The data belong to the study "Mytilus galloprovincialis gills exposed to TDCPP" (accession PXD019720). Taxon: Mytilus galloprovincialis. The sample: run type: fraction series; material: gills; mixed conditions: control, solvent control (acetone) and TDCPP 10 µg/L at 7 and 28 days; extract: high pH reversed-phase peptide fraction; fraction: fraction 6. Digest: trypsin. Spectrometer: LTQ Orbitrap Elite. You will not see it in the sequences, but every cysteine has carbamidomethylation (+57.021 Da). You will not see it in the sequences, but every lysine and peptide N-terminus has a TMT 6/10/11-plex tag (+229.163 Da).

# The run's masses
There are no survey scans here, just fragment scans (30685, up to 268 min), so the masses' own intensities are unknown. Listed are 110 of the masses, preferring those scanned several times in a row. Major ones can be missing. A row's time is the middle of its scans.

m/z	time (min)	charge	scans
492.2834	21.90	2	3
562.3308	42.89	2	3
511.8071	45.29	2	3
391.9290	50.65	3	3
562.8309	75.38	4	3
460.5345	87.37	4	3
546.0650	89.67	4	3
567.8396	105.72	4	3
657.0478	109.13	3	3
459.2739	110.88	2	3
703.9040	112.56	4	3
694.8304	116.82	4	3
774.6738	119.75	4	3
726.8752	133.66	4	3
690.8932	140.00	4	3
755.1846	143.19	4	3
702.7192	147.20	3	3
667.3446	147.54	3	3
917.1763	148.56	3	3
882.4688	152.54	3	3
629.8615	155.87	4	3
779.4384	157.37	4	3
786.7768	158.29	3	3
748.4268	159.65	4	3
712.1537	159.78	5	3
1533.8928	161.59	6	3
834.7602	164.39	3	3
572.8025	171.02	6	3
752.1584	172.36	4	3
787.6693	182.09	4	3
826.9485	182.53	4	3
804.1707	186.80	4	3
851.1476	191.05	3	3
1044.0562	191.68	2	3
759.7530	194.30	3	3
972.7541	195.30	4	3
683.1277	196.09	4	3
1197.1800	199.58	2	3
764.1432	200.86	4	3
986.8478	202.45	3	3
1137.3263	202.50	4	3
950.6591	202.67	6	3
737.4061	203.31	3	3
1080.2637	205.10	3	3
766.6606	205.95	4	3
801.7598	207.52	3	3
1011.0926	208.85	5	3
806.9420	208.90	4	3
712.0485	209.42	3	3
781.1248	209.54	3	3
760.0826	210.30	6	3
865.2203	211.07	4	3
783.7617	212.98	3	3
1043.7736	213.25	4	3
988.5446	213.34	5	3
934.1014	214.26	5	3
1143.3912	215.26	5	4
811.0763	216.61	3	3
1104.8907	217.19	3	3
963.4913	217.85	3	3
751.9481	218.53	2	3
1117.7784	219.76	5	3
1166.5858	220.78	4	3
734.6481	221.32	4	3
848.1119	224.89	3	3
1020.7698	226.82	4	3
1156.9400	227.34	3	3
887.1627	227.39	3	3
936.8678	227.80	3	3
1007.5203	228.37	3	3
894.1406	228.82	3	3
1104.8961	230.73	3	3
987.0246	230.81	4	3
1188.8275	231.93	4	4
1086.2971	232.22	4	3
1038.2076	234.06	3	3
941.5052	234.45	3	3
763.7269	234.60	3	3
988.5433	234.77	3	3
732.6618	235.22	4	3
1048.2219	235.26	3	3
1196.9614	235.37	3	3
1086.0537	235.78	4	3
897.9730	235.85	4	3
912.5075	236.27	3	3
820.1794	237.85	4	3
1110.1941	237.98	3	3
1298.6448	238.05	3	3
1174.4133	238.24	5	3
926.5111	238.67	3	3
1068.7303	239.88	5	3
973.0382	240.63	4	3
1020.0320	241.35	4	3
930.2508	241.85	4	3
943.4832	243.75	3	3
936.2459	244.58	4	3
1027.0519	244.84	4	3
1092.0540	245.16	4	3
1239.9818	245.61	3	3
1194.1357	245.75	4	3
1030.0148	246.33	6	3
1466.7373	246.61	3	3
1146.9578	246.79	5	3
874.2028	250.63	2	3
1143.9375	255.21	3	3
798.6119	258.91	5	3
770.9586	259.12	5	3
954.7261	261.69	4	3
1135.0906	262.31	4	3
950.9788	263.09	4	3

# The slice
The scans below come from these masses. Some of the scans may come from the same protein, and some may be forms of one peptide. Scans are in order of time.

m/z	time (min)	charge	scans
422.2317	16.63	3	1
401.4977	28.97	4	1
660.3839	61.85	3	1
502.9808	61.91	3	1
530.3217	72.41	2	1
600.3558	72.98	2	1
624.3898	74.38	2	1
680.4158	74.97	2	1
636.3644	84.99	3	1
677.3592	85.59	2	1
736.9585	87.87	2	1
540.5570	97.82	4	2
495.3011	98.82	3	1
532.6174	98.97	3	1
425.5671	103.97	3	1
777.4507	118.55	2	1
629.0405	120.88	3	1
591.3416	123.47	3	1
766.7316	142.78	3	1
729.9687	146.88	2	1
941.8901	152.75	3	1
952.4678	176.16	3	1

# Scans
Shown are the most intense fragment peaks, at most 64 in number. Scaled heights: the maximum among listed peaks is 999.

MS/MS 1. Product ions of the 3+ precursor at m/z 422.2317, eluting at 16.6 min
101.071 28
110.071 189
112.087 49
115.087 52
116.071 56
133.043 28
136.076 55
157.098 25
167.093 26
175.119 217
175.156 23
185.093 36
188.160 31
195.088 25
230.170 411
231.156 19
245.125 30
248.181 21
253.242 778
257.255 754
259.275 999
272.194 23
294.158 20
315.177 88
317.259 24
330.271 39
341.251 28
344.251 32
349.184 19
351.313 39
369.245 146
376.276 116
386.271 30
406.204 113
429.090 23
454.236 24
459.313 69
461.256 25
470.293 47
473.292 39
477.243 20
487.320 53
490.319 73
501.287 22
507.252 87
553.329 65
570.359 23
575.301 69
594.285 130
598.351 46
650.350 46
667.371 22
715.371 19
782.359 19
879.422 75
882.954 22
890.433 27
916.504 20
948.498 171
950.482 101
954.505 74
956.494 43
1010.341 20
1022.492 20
Fragment matches: 175.12 (y1 +R); 349.18 (y3 +SS); 406.20 (y4 +G); 507.25 (y5 +T); 594.29 (y6 +S); 782.36 (y8 +ST); 879.42 (y9 +P); 386.27 (b1 +R); 570.36 (b3 +PS); 916.50 (b7); 245.13 (y2-NH3); 553.33 (b3-NH3); 112.09 (R-NH3 immonium); 230.17 (intact tag)
Best match: RPSTSTGSSR
Conf.: fairly high
Source protein: Microtubule-associated protein 1 (MGAL_10B001951, A0A8B6FCP0)

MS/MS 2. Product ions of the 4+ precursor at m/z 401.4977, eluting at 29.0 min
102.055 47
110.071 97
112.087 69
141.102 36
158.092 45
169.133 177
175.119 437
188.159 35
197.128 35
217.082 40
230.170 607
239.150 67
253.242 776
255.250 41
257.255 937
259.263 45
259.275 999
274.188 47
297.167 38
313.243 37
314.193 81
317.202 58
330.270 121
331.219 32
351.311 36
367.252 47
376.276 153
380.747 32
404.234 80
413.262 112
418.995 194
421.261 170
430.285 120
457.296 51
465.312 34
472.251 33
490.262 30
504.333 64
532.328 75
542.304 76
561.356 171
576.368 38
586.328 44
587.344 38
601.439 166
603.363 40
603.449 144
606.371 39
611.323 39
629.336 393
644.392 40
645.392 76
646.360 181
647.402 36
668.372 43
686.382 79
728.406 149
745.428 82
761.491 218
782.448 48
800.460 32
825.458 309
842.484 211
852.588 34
Fragment matches: 175.12 (y1 +R); 331.22 (y2 +R); 430.29 (y3 +V); 646.36 (y5 +SE); 745.43 (y6 +V); 842.48 (y7 +P); 317.20 (b1 +S); 404.23 (b2 +S); 761.49 (b3 +K); 587.34 (b7++); 158.09 (y1-NH3); 314.19 (y2-NH3); 413.26 (y3-NH3); 542.30 (y4-NH3); 629.34 (y5-NH3); 728.41 (y6-NH3); 825.46 (y7-NH3); 421.26 (b4-NH3++); 472.25 (internal SEVR); 668.37 (internal PVSEVR); 102.06 (E immonium); 112.09 (R-NH3 immonium); 230.17 (intact tag)
Best match: SSKPVSEVRR
Conf.: high
Source protein: Microtubule-associated protein 1 (MGAL_10B001951, A0A8B6FCP0)

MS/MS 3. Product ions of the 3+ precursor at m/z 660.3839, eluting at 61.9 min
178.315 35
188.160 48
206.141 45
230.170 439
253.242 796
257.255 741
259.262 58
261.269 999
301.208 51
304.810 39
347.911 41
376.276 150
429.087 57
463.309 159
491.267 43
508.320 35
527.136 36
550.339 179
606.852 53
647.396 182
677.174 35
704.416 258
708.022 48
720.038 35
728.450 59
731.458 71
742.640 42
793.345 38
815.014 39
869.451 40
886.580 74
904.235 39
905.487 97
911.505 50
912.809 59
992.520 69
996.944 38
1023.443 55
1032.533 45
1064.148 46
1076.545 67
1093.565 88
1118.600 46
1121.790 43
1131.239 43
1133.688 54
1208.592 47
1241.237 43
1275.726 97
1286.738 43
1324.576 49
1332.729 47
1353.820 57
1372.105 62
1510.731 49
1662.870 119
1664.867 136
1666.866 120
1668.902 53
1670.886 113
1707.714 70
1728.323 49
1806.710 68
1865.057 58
Fragment matches: 376.28 (y1 +K); 463.31 (y2 +S); 550.34 (y3 +S); 647.40 (y4 +P); 704.42 (y5 +G); 905.49 (y7 +SN); 992.52 (y8 +S); 1093.57 (y9 +T); 1208.59 (y10 +D); 301.21 (b1 +A); 886.58 (b4 +KLD); 1275.73 (b8); 1076.55 (y9-NH3); 230.17 (intact tag)
Best match: AKLDTSSNGPSSK
Conf.: high
Source protein: Microtubule-associated protein 1 (MGAL_10B001951, A0A8B6FCP0)

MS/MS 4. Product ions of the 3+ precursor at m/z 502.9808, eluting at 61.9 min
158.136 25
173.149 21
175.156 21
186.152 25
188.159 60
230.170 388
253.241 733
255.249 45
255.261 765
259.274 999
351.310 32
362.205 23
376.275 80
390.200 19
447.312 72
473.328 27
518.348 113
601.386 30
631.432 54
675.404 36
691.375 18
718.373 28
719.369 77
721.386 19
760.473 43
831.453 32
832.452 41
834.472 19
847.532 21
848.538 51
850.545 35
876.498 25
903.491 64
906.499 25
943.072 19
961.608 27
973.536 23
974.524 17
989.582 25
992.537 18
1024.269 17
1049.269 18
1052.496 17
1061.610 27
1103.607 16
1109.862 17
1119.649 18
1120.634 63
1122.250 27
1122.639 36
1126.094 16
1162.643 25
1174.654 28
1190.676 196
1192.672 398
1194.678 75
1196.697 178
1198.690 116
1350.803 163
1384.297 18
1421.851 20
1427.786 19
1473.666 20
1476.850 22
Fragment matches: 376.28 (y1 +K); 447.31 (y2 +A); 518.35 (y3 +A); 631.43 (y4 +L); 760.47 (y5 +E); 390.20 (b1 +C); 876.50 (b3 +KE); 989.58 (b4 +L); 362.21 (a1); 230.17 (intact tag)
Best match: CKELAAK
Conf.: fairly high
Source protein: 6-phosphogluconate dehydrogenase, decarboxylating (MGAL_10B021916, A0A8B6H4C2)

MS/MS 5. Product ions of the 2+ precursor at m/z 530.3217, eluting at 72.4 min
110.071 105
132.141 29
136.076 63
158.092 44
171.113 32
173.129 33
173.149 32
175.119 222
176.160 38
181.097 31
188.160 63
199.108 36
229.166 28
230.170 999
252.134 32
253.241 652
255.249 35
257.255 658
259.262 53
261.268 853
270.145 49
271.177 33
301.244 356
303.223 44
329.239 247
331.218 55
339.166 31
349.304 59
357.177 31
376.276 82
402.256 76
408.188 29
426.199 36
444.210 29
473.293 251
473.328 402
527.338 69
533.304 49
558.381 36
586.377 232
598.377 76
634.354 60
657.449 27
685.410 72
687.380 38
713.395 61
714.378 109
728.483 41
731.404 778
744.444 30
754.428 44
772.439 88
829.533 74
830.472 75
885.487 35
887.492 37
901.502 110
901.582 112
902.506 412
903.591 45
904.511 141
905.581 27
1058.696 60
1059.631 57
Fragment matches: 175.12 (y1 +R); 533.30 (y5); 634.35 (y6 +T); 731.40 (y7 +P); 329.24 (b1 +V); 527.34 (b3 +PT); 598.38 (b4 +A); 685.41 (b5 +S); 772.44 (b6 +S); 158.09 (y1-NH3); 271.18 (y2-NH3); 713.40 (y7-H2O); 714.38 (y7-NH3); 754.43 (b6-H2O); 301.24 (a1); 744.44 (a6); 1059.63 (parent); 252.13 (internal PTA-H2O); 270.15 (internal PTA); 357.18 (internal PTAS); 444.21 (internal PTASS); 230.17 (intact tag)
Best match: VPTASSLR
Conf.: high
Source protein: Microtubule-associated protein 1 (MGAL_10B001951, A0A8B6FCP0)

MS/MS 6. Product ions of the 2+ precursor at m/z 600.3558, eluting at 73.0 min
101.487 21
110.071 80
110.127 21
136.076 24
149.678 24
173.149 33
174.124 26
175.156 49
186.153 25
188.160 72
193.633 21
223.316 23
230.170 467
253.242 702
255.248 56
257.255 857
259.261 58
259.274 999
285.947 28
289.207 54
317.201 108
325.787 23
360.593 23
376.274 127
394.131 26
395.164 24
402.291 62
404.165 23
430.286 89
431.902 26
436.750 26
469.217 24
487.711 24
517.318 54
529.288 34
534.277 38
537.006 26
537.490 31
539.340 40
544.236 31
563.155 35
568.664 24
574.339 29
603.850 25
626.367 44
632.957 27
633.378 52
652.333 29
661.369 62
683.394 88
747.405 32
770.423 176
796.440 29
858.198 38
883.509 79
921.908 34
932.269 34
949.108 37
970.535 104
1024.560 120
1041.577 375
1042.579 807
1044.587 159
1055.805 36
Fragment matches: 376.27 (y1 +K); 539.34 (y2 +Y); 626.37 (y3 +S); 683.39 (y4 +G); 770.42 (y5 +S); 883.51 (y6 +L); 317.20 (b1 +S); 430.29 (b2 +L); 517.32 (b3 +S); 574.34 (b4 +G); 661.37 (b5 +S); 289.21 (a1); 402.29 (a2); 633.38 (a5); 136.08 (Y immonium); 230.17 (intact tag)
Best match: SLSGSYK
Conf.: fairly high
Source protein: Mannose-1-phosphate guanylyltransferase (MGAL_10B027712, A0A8B6DB59)

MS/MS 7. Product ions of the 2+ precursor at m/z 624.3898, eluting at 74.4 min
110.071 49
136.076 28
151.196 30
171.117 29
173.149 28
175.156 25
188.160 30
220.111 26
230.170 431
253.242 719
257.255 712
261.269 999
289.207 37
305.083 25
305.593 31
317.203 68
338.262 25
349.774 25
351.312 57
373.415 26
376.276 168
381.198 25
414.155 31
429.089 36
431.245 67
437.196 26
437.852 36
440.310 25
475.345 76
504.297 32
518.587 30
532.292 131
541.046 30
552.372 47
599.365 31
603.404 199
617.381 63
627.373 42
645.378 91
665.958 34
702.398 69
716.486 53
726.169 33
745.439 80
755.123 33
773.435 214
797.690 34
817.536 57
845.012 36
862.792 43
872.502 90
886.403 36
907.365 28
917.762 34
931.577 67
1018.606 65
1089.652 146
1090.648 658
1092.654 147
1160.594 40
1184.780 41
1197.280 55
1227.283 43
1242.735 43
Fragment matches: 376.28 (y1 +K); 475.35 (y2 +V); 603.40 (y4 +GA); 716.49 (y5 +L); 817.54 (y6 +T); 931.58 (y7 +N); 317.20 (b1 +S); 431.25 (b2 +N); 532.29 (b3 +T); 645.38 (b4 +L); 702.40 (b5 +G); 773.44 (b6 +A); 872.50 (b7 +V); 627.37 (b4-H2O); 289.21 (a1); 504.30 (a3); 617.38 (a4); 745.44 (a6); 230.17 (intact tag)
Best match: SNTLGAVK
Conf.: high
Source protein: inositol-phosphate phosphatase (MGAL_10B081357, A0A8B6HK39)

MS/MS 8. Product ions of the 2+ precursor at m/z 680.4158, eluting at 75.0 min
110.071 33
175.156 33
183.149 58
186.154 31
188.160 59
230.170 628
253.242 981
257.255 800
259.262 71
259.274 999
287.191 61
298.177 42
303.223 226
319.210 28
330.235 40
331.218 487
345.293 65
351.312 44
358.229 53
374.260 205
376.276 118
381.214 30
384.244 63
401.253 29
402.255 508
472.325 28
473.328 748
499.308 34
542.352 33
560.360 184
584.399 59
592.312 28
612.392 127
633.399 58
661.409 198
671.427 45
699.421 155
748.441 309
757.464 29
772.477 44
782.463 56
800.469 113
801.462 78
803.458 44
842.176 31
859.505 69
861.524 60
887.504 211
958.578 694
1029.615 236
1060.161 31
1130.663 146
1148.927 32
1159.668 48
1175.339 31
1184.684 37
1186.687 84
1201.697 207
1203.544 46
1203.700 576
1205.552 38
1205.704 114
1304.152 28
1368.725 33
Fragment matches: 376.28 (y1 +K); 473.33 (y2 +P); 560.36 (y3 +S); 661.41 (y4 +T); 748.44 (y5 +S); 861.52 (y6 +L); 958.58 (y7 +P); 1029.62 (y8 +A); 331.22 (b1 +T); 402.26 (b2 +A); 499.31 (b3 +P); 612.39 (b4 +L); 699.42 (b5 +S); 800.47 (b6 +T); 887.50 (b7 +S); 542.35 (y3-H2O); 384.24 (b2-H2O); 782.46 (b6-H2O); 303.22 (a1); 374.26 (a2); 584.40 (a4); 671.43 (a5); 772.48 (a6); 859.51 (a7); 298.18 (internal PLS); 230.17 (intact tag)
Best match: TAPLSTSPK
Conf.: high
Source protein: Uncharacterized protein (MGAL_10B087404, A0A8B6FSV1)

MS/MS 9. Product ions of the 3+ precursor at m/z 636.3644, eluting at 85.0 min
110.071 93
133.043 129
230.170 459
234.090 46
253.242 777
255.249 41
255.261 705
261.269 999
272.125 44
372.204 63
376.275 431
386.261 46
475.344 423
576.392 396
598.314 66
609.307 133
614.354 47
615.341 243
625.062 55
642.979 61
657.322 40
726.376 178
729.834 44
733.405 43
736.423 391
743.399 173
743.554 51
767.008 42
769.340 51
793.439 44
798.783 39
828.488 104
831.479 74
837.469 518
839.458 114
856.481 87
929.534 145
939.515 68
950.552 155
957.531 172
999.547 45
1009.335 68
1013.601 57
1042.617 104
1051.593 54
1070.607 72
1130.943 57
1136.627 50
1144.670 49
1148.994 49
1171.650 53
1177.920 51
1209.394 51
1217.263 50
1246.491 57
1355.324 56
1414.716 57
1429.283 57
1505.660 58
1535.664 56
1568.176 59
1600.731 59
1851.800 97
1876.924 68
Fragment matches: 376.28 (y1 +K); 475.34 (y2 +V); 576.39 (y3 +T); 736.42 (y4 +C); 837.47 (y5 +T); 950.55 (y6 +L); 1051.59 (y7 +T); 615.34 (b3 +RND); 743.40 (b4 +Q); 372.20 (b4++); 856.48 (b5 +I); 957.53 (b6 +T); 1070.61 (b7 +L); 598.31 (b3-NH3); 726.38 (b4-NH3); 839.46 (b5-NH3); 939.52 (b6-H2O); 828.49 (a5); 929.53 (a6); 1042.62 (a7); 133.04 (C(cam) immonium); 230.17 (intact tag)
Best match: RNDQITLTCTVK
Conf.: high
Source protein: Ig-like domain-containing protein (MGAL_10B075943, A0A8B6EV46)

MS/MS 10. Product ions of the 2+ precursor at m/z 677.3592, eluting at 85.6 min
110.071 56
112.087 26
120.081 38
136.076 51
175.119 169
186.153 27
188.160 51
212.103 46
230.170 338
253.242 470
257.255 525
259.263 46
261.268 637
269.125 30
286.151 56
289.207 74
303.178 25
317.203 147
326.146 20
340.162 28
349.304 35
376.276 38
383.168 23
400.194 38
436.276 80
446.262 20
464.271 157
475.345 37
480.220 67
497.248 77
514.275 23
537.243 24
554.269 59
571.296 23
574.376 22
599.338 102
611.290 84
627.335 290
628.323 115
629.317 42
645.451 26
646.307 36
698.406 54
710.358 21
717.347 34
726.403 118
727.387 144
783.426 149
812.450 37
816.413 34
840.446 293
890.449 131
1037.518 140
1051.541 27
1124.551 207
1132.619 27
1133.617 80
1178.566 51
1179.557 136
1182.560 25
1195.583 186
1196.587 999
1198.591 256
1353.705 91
Fragment matches: 175.12 (y1 +R); 303.18 (y2 +Q); 514.28 (y4 +PN); 571.30 (y5 +G); 286.15 (y5++); 628.32 (y6 +G); 727.39 (y7 +V); 890.45 (y8 +Y); 1037.52 (y9 +F); 317.20 (b1 +S); 464.27 (b2 +F); 627.34 (b3 +Y); 726.40 (b4 +V); 783.43 (b5 +G); 840.45 (b6 +G); 1051.54 (b8 +PN); 400.19 (y3-NH3); 497.25 (y4-NH3); 554.27 (y5-NH3); 611.29 (y6-NH3); 710.36 (y7-NH3); 446.26 (b2-H2O); 289.21 (a1); 436.28 (a2); 599.34 (a3); 698.41 (a4); 812.45 (a6); 1353.71 (parent); 212.10 (internal GGP); 269.13 (internal GPN); 326.15 (internal GGPN); 340.16 (internal PNQ); 112.09 (R-NH3 immonium); 120.08 (F immonium); 136.08 (Y immonium); 230.17 (intact tag)
Best match: SFYVGGPNQR
Conf.: high
Source protein: 3-hydroxyanthranilate 3,4-dioxygenase (MGAL_10B064668, A0A8B6H4A0)

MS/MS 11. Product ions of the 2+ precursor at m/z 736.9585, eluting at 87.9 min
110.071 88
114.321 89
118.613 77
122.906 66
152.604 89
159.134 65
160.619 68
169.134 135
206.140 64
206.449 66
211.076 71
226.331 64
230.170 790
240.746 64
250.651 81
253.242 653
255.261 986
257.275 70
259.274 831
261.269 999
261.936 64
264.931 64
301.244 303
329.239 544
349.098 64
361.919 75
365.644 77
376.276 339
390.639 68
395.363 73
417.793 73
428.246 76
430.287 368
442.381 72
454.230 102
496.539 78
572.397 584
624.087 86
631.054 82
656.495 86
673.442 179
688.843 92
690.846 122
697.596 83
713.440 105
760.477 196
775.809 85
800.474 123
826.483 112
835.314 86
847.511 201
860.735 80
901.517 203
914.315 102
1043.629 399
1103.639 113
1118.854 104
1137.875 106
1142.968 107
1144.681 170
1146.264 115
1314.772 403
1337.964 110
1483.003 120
Fragment matches: 376.28 (y1 +K); 572.40 (y3 +PV); 673.44 (y4 +T); 760.48 (y5 +S); 847.51 (y6 +S); 1043.63 (y8 +PV); 1144.68 (y9 +T); 329.24 (b1 +V); 430.29 (b2 +T); 713.44 (b5 +PVS); 800.47 (b6 +S); 901.52 (b7 +T); 301.24 (a1); 230.17 (intact tag)
Best match: VTPVSSTPVK
Conf.: high
Source protein: La-related protein 4 (MGAL_10B001588, A0A8B6GJL5)

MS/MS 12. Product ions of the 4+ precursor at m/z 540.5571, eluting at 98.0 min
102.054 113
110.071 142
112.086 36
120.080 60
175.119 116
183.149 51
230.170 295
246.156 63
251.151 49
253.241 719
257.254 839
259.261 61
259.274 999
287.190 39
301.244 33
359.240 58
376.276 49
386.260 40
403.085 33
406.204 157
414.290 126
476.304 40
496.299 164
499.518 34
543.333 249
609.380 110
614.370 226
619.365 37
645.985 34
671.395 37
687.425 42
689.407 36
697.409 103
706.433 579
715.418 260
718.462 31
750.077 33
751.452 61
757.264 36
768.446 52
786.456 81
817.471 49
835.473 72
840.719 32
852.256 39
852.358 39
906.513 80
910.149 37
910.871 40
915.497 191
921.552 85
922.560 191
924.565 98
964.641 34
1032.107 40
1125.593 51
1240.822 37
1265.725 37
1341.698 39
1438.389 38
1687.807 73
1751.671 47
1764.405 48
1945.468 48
Fragment matches: no ion series assigned
Best match: no reliable match

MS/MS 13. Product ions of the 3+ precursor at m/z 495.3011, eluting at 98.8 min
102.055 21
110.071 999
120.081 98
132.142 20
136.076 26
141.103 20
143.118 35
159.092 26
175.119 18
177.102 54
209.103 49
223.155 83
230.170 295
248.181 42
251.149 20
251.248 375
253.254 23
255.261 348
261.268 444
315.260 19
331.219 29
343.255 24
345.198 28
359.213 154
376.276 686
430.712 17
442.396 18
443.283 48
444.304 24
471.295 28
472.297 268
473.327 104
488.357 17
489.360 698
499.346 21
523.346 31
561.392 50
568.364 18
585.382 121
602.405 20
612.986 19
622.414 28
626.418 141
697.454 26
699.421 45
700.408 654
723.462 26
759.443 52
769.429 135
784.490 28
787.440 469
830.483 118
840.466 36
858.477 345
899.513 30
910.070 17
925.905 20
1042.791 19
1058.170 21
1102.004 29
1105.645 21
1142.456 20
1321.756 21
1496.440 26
Fragment matches: 376.28 (y1 +K); 489.36 (y2 +I); 626.42 (y3 +H); 697.45 (y4 +A); 784.49 (y5 +S); 899.51 (y6 +D); 359.21 (b1 +E); 472.30 (b2 +I); 585.38 (b3 +L); 700.41 (b4 +D); 787.44 (b5 +S); 858.48 (b6 +A); 769.43 (b5-H2O); 840.47 (b6-H2O); 331.22 (a1); 444.30 (a2); 759.44 (a5); 830.48 (a6); 209.10 (internal AH); 223.16 (internal HI-CO); 251.15 (internal HI); 102.06 (E immonium); 110.07 (H immonium); 230.17 (intact tag)
Best match: EILDSAHIK
Conf.: high
Source protein: Dynactin 3 (MGAL_10B068847, A0A8B6HTG9)

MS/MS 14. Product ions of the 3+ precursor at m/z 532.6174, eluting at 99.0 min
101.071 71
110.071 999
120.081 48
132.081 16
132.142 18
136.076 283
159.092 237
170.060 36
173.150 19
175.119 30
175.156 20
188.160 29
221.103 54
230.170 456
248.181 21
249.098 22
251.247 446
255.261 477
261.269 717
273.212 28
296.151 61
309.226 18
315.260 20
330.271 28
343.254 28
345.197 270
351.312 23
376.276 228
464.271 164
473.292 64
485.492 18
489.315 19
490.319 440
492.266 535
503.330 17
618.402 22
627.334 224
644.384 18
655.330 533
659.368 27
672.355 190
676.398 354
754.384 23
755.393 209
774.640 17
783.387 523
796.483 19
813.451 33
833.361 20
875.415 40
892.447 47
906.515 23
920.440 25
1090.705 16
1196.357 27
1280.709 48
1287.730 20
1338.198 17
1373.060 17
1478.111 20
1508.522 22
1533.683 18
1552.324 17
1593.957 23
Fragment matches: 376.28 (y1 +K); 490.32 (y2 +N); 676.40 (y3 +W); 813.45 (y4 +H); 345.20 (b1 +D); 492.27 (b2 +F); 655.33 (b3 +Y); 783.39 (b4 +Q); 920.44 (b5 +H); 473.29 (y2-NH3); 659.37 (y3-NH3); 464.27 (a2); 627.33 (a3); 755.39 (a4); 892.45 (a5); 101.07 (Q immonium); 110.07 (H immonium); 120.08 (F immonium); 136.08 (Y immonium); 159.09 (W immonium); 230.17 (intact tag)
Best match: DFYQHWNK
Conf.: high
Source protein: Microtubule-associated protein 1 (MGAL_10B001951, A0A8B6FCP0)

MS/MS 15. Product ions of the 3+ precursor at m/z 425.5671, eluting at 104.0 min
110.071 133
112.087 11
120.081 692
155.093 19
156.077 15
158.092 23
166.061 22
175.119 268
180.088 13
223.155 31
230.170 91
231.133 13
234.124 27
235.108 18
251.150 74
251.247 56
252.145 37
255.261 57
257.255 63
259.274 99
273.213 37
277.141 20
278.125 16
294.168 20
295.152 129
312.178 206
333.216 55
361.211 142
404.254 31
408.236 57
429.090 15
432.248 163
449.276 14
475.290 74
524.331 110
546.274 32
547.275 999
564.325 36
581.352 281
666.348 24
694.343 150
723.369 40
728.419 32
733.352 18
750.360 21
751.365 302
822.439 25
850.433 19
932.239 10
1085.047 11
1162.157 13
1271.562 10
Fragment matches: 175.12 (y1 +R); 312.18 (y2 +H); 524.33 (y4 +VL); 581.35 (y5 +G); 728.42 (y6 +F); 361.21 (b1 +M); 432.25 (b2 +A); 547.28 (b3 +D); 694.34 (b4 +F); 751.37 (b5 +G); 850.43 (b6 +V); 158.09 (y1-NH3); 294.17 (y2-H2O); 295.15 (y2-NH3); 408.24 (y3-NH3); 564.33 (y5-NH3); 733.35 (b5-H2O); 333.22 (a1); 404.25 (a2); 666.35 (a4); 723.37 (a5); 822.44 (a6); 223.16 (internal LH-CO); 251.15 (internal LH); 110.07 (H immonium); 112.09 (R-NH3 immonium); 120.08 (F immonium); 230.17 (intact tag)
Best match: MADFGVLHR
Conf.: high
Source protein: threonine--tRNA ligase (MGAL_10B042601, A0A8B6C556)

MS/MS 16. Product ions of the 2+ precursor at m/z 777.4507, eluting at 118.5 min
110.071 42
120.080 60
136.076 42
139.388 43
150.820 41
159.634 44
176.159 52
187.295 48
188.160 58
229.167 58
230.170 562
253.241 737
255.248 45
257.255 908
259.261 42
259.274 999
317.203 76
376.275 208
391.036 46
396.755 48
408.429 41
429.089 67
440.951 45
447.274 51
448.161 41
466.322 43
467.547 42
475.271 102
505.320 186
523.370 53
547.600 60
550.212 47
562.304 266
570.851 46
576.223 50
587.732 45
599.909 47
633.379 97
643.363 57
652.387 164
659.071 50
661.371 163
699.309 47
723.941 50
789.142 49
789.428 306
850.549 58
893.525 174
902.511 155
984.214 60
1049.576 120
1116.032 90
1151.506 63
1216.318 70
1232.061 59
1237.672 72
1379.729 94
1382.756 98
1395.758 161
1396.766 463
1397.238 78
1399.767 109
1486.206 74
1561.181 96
Fragment matches: 376.28 (y1 +K); 505.32 (y2 +E); 652.39 (y3 +F); 893.53 (y5 +QL); 447.27 (y5++); 317.20 (b1 +S); 475.27 (b3 +SA); 562.30 (b4 +S); 661.37 (b5 +V); 789.43 (b6 +Q); 902.51 (b7 +L); 1049.58 (b8 +F); 643.36 (b5-H2O); 633.38 (a5); 120.08 (F immonium); 230.17 (intact tag)
Best match: SSASVQLFEK
Conf.: high
Source protein: B box-type domain-containing protein (MGAL_10B046561, A0A8B6DGF2)

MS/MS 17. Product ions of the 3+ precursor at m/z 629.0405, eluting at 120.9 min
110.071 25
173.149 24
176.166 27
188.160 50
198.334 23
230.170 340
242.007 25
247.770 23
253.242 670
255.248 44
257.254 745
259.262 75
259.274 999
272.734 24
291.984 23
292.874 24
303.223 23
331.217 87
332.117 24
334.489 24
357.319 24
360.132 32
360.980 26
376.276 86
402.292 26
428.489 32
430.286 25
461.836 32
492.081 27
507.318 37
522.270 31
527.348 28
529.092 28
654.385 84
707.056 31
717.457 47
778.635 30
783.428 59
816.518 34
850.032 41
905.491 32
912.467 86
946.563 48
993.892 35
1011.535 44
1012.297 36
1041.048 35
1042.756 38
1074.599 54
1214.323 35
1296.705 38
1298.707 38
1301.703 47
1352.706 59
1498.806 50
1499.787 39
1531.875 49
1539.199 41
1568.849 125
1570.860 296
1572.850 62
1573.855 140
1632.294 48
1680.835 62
Fragment matches: 376.28 (y1 +K); 507.32 (y2 +M); 654.39 (y3 +F); 783.43 (y4 +E); 912.47 (y5 +E); 1011.54 (y6 +V); 331.22 (b1 +T); 430.29 (b2 +V); 303.22 (a1); 402.29 (a2); 230.17 (intact tag)
Best match: TVSKVEEFMK
Conf.: fairly high
Source protein: 6-phosphogluconate dehydrogenase, decarboxylating (MGAL_10B021916, A0A8B6H4C2)

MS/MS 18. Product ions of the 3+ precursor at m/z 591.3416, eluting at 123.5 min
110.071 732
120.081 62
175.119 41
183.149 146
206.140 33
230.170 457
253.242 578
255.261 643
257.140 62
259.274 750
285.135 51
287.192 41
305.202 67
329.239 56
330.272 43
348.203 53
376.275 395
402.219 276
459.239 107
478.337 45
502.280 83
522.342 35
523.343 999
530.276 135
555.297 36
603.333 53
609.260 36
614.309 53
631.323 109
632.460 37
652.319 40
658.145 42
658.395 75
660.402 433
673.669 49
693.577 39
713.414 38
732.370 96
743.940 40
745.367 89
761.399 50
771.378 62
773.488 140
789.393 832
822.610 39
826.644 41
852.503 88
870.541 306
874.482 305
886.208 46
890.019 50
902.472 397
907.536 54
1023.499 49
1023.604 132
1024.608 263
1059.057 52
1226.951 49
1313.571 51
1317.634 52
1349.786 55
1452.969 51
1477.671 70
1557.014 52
Fragment matches: 376.28 (y1 +K); 523.34 (y2 +F); 660.40 (y3 +H); 773.49 (y4 +L); 870.54 (y5 +P); 287.19 (b1 +G); 402.22 (b2 +N(deam)); 459.24 (b3 +G); 530.28 (b4 +A); 631.32 (b5 +T); 732.37 (b6 +T); 789.39 (b7 +G); 902.47 (b8 +L); 771.38 (b7-H2O); 502.28 (a4); 603.33 (a5); 761.40 (a7); 874.48 (a8); 257.14 (internal HF-CO); 285.14 (internal HF); 348.20 (internal PLH); 110.07 (H immonium); 120.08 (F immonium); 230.17 (intact tag)
Best match: GN(deam)GATTGLPLHFK
Conf.: high
Source protein: Peptidyl-prolyl cis-trans isomerase (MGAL_10B077720, A0A8B6ER39)

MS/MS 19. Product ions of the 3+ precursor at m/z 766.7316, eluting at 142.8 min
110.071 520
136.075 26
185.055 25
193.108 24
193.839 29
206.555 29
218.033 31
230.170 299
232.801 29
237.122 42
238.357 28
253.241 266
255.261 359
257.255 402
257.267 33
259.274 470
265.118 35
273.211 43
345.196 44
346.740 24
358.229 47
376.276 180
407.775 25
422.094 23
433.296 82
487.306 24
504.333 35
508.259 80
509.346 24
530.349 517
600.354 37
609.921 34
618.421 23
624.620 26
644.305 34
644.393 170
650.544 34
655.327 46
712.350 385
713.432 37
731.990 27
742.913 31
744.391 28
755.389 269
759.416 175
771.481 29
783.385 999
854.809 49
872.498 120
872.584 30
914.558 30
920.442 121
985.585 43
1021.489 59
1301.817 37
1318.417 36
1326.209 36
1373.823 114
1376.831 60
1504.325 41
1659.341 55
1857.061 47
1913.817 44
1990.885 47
Fragment matches: 376.28 (y1 +K); 433.30 (y2 +G); 530.35 (y3 +P); 644.39 (y4 +N); 759.42 (y5 +D); 872.50 (y6 +L); 985.59 (y7 +L); 345.20 (b1 +D); 508.26 (b2 +Y); 655.33 (b3 +F); 712.35 (b4 +G); 783.39 (b5 +A); 920.44 (b6 +H); 1021.49 (b7 +T); 755.39 (a5); 237.12 (internal TY-CO); 265.12 (internal TY); 110.07 (H immonium); 136.08 (Y immonium); 230.17 (intact tag)
Best match: DYFGAHTYELLDNPGK
Conf.: high
Source protein: 6-phosphogluconate dehydrogenase, decarboxylating (MGAL_10B021916, A0A8B6H4C2)

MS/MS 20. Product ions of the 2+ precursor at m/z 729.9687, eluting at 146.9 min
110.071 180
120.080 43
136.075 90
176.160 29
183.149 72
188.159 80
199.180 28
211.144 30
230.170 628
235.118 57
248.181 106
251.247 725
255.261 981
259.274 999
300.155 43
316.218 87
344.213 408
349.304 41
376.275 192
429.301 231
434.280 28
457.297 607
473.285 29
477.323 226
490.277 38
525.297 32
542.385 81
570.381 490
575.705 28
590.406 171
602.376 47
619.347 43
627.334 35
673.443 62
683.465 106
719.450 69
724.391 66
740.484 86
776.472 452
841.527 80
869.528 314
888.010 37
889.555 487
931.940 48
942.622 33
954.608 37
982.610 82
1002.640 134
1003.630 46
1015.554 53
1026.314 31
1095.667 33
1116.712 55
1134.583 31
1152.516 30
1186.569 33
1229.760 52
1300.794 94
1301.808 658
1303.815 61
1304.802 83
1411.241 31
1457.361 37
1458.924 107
Fragment matches: 376.28 (y1 +K); 477.32 (y2 +T); 590.41 (y3 +I); 719.45 (y4 +E); 776.47 (y5 +G); 889.56 (y6 +L); 1002.64 (y7 +I); 344.21 (b1 +N); 457.30 (b2 +L); 570.38 (b3 +I); 683.47 (b4 +L); 740.48 (b5 +G); 869.53 (b6 +E); 982.61 (b7 +I); 316.22 (a1); 429.30 (a2); 542.39 (a3); 1458.92 (parent); 300.16 (internal LGE); 230.17 (intact tag)
Best match: NLILGEITK
Conf.: high
Source protein: Microtubule-associated protein 1 (MGAL_10B001951, A0A8B6FCP0)

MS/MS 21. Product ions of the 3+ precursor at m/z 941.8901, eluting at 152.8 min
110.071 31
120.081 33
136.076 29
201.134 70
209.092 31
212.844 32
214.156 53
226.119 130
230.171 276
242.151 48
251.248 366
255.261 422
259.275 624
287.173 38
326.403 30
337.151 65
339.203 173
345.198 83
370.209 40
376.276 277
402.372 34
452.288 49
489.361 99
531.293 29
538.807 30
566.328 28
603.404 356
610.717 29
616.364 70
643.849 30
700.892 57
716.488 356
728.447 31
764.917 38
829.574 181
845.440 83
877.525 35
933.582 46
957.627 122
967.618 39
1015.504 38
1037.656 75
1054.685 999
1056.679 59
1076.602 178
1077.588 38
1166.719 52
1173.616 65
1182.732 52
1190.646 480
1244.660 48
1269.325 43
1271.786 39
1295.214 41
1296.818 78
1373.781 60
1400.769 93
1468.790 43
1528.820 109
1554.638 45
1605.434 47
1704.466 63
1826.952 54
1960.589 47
Fragment matches: 376.28 (y1 +K); 489.36 (y2 +L); 603.40 (y3 +N); 716.49 (y4 +I); 829.57 (y5 +L); 957.63 (y6 +Q); 1054.69 (y7 +P); 1182.73 (y8 +Q); 345.20 (b1 +D); 1076.60 (b6); 538.81 (b6++); 1190.65 (b7 +N); 1400.77 (b9 +PI); 700.89 (b9++); 1528.82 (b10 +Q); 764.92 (b10++); 1037.66 (y7-NH3); 1173.62 (b7-NH3); 214.16 (internal IQ-CO); 226.12 (internal QP); 242.15 (internal IQ); 339.20 (internal PIQ); 370.21 (internal QLQ); 452.29 (internal PIQL); 566.33 (internal PQLIN); 230.17 (intact tag)
Best match: DGTKTDNPIQLQPQLINLK
Conf.: high
Source protein: Integrin beta (MGAL_10B081460, A0A8B6DS00)

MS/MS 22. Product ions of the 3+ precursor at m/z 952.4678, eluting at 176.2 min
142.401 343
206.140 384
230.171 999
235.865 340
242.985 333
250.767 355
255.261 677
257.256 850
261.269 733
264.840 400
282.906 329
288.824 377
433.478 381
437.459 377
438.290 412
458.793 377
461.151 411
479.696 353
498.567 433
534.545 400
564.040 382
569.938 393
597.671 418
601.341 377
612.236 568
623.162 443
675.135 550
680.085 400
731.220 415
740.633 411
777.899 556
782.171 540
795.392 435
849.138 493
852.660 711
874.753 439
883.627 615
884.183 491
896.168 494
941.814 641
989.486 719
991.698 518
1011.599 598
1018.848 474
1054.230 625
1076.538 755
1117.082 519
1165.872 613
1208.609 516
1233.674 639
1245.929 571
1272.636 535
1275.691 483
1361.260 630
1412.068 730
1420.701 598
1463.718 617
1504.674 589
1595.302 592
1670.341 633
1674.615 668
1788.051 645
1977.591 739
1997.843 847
Fragment matches: no ion series assigned
Best match: no peptide assigned

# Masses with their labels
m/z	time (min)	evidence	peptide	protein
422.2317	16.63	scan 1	RPSTSTGSSR	Microtubule-associated protein 1 (A0A8B6FCP0)
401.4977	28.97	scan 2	SSKPVSEVRR	Microtubule-associated protein 1 (A0A8B6FCP0)
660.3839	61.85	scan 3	AKLDTSSNGPSSK	Microtubule-associated protein 1 (A0A8B6FCP0)
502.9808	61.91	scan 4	CKELAAK	6-phosphogluconate dehydrogenase, decarboxylating (A0A8B6H4C2)
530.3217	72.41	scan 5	VPTASSLR	Microtubule-associated protein 1 (A0A8B6FCP0)
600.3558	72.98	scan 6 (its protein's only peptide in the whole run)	SLSGSYK	Mannose-1-phosphate guanylyltransferase (A0A8B6DB59) (rests on one peptide)
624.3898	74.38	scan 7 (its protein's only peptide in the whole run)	SNTLGAVK	inositol-phosphate phosphatase (A0A8B6HK39) (rests on one peptide)
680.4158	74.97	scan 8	TAPLSTSPK	Uncharacterized protein (A0A8B6FSV1)
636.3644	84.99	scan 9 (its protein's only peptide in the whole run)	RNDQITLTCTVK	Ig-like domain-containing protein (A0A8B6EV46) (rests on one peptide)
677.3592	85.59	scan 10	SFYVGGPNQR	3-hydroxyanthranilate 3,4-dioxygenase (A0A8B6H4A0)
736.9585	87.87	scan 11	VTPVSSTPVK	La-related protein 4 (A0A8B6GJL5)
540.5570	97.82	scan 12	unlabelled	-
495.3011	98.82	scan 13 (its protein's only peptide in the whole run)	EILDSAHIK	Dynactin 3 (A0A8B6HTG9) (rests on one peptide)
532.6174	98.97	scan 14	DFYQHWNK	Microtubule-associated protein 1 (A0A8B6FCP0)
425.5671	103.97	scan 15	MADFGVLHR	threonine--tRNA ligase (A0A8B6C556)
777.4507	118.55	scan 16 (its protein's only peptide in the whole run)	SSASVQLFEK	B box-type domain-containing protein (A0A8B6DGF2) (rests on one peptide)
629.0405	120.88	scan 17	TVSKVEEFMK	6-phosphogluconate dehydrogenase, decarboxylating (A0A8B6H4C2)
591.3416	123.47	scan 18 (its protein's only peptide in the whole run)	GN(deam)GATTGLPLHFK	Peptidyl-prolyl cis-trans isomerase (A0A8B6ER39) (rests on one peptide)
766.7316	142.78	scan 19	DYFGAHTYELLDNPGK	6-phosphogluconate dehydrogenase, decarboxylating (A0A8B6H4C2)
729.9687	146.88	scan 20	NLILGEITK	Microtubule-associated protein 1 (A0A8B6FCP0)
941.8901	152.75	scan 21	DGTKTDNPIQLQPQLINLK	Integrin beta (A0A8B6DS00)
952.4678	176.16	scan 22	unlabelled	-

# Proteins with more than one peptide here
- Scans 1, 2, 3, 5, 14 and 20: 6 peptides of Microtubule-associated protein 1 (MGAL_10B001951, A0A8B6FCP0). These scans cover residues 36-44, 410-417, 522-531, 571-578, 1355-1367 and 1392-1401 of its 1529 residues.
- Scans 4, 17 and 19: 3 peptides of 6-phosphogluconate dehydrogenase, decarboxylating (MGAL_10B021916, A0A8B6H4C2). These scans cover residues 86-95, 160-166 and 494-509 of its 529 residues.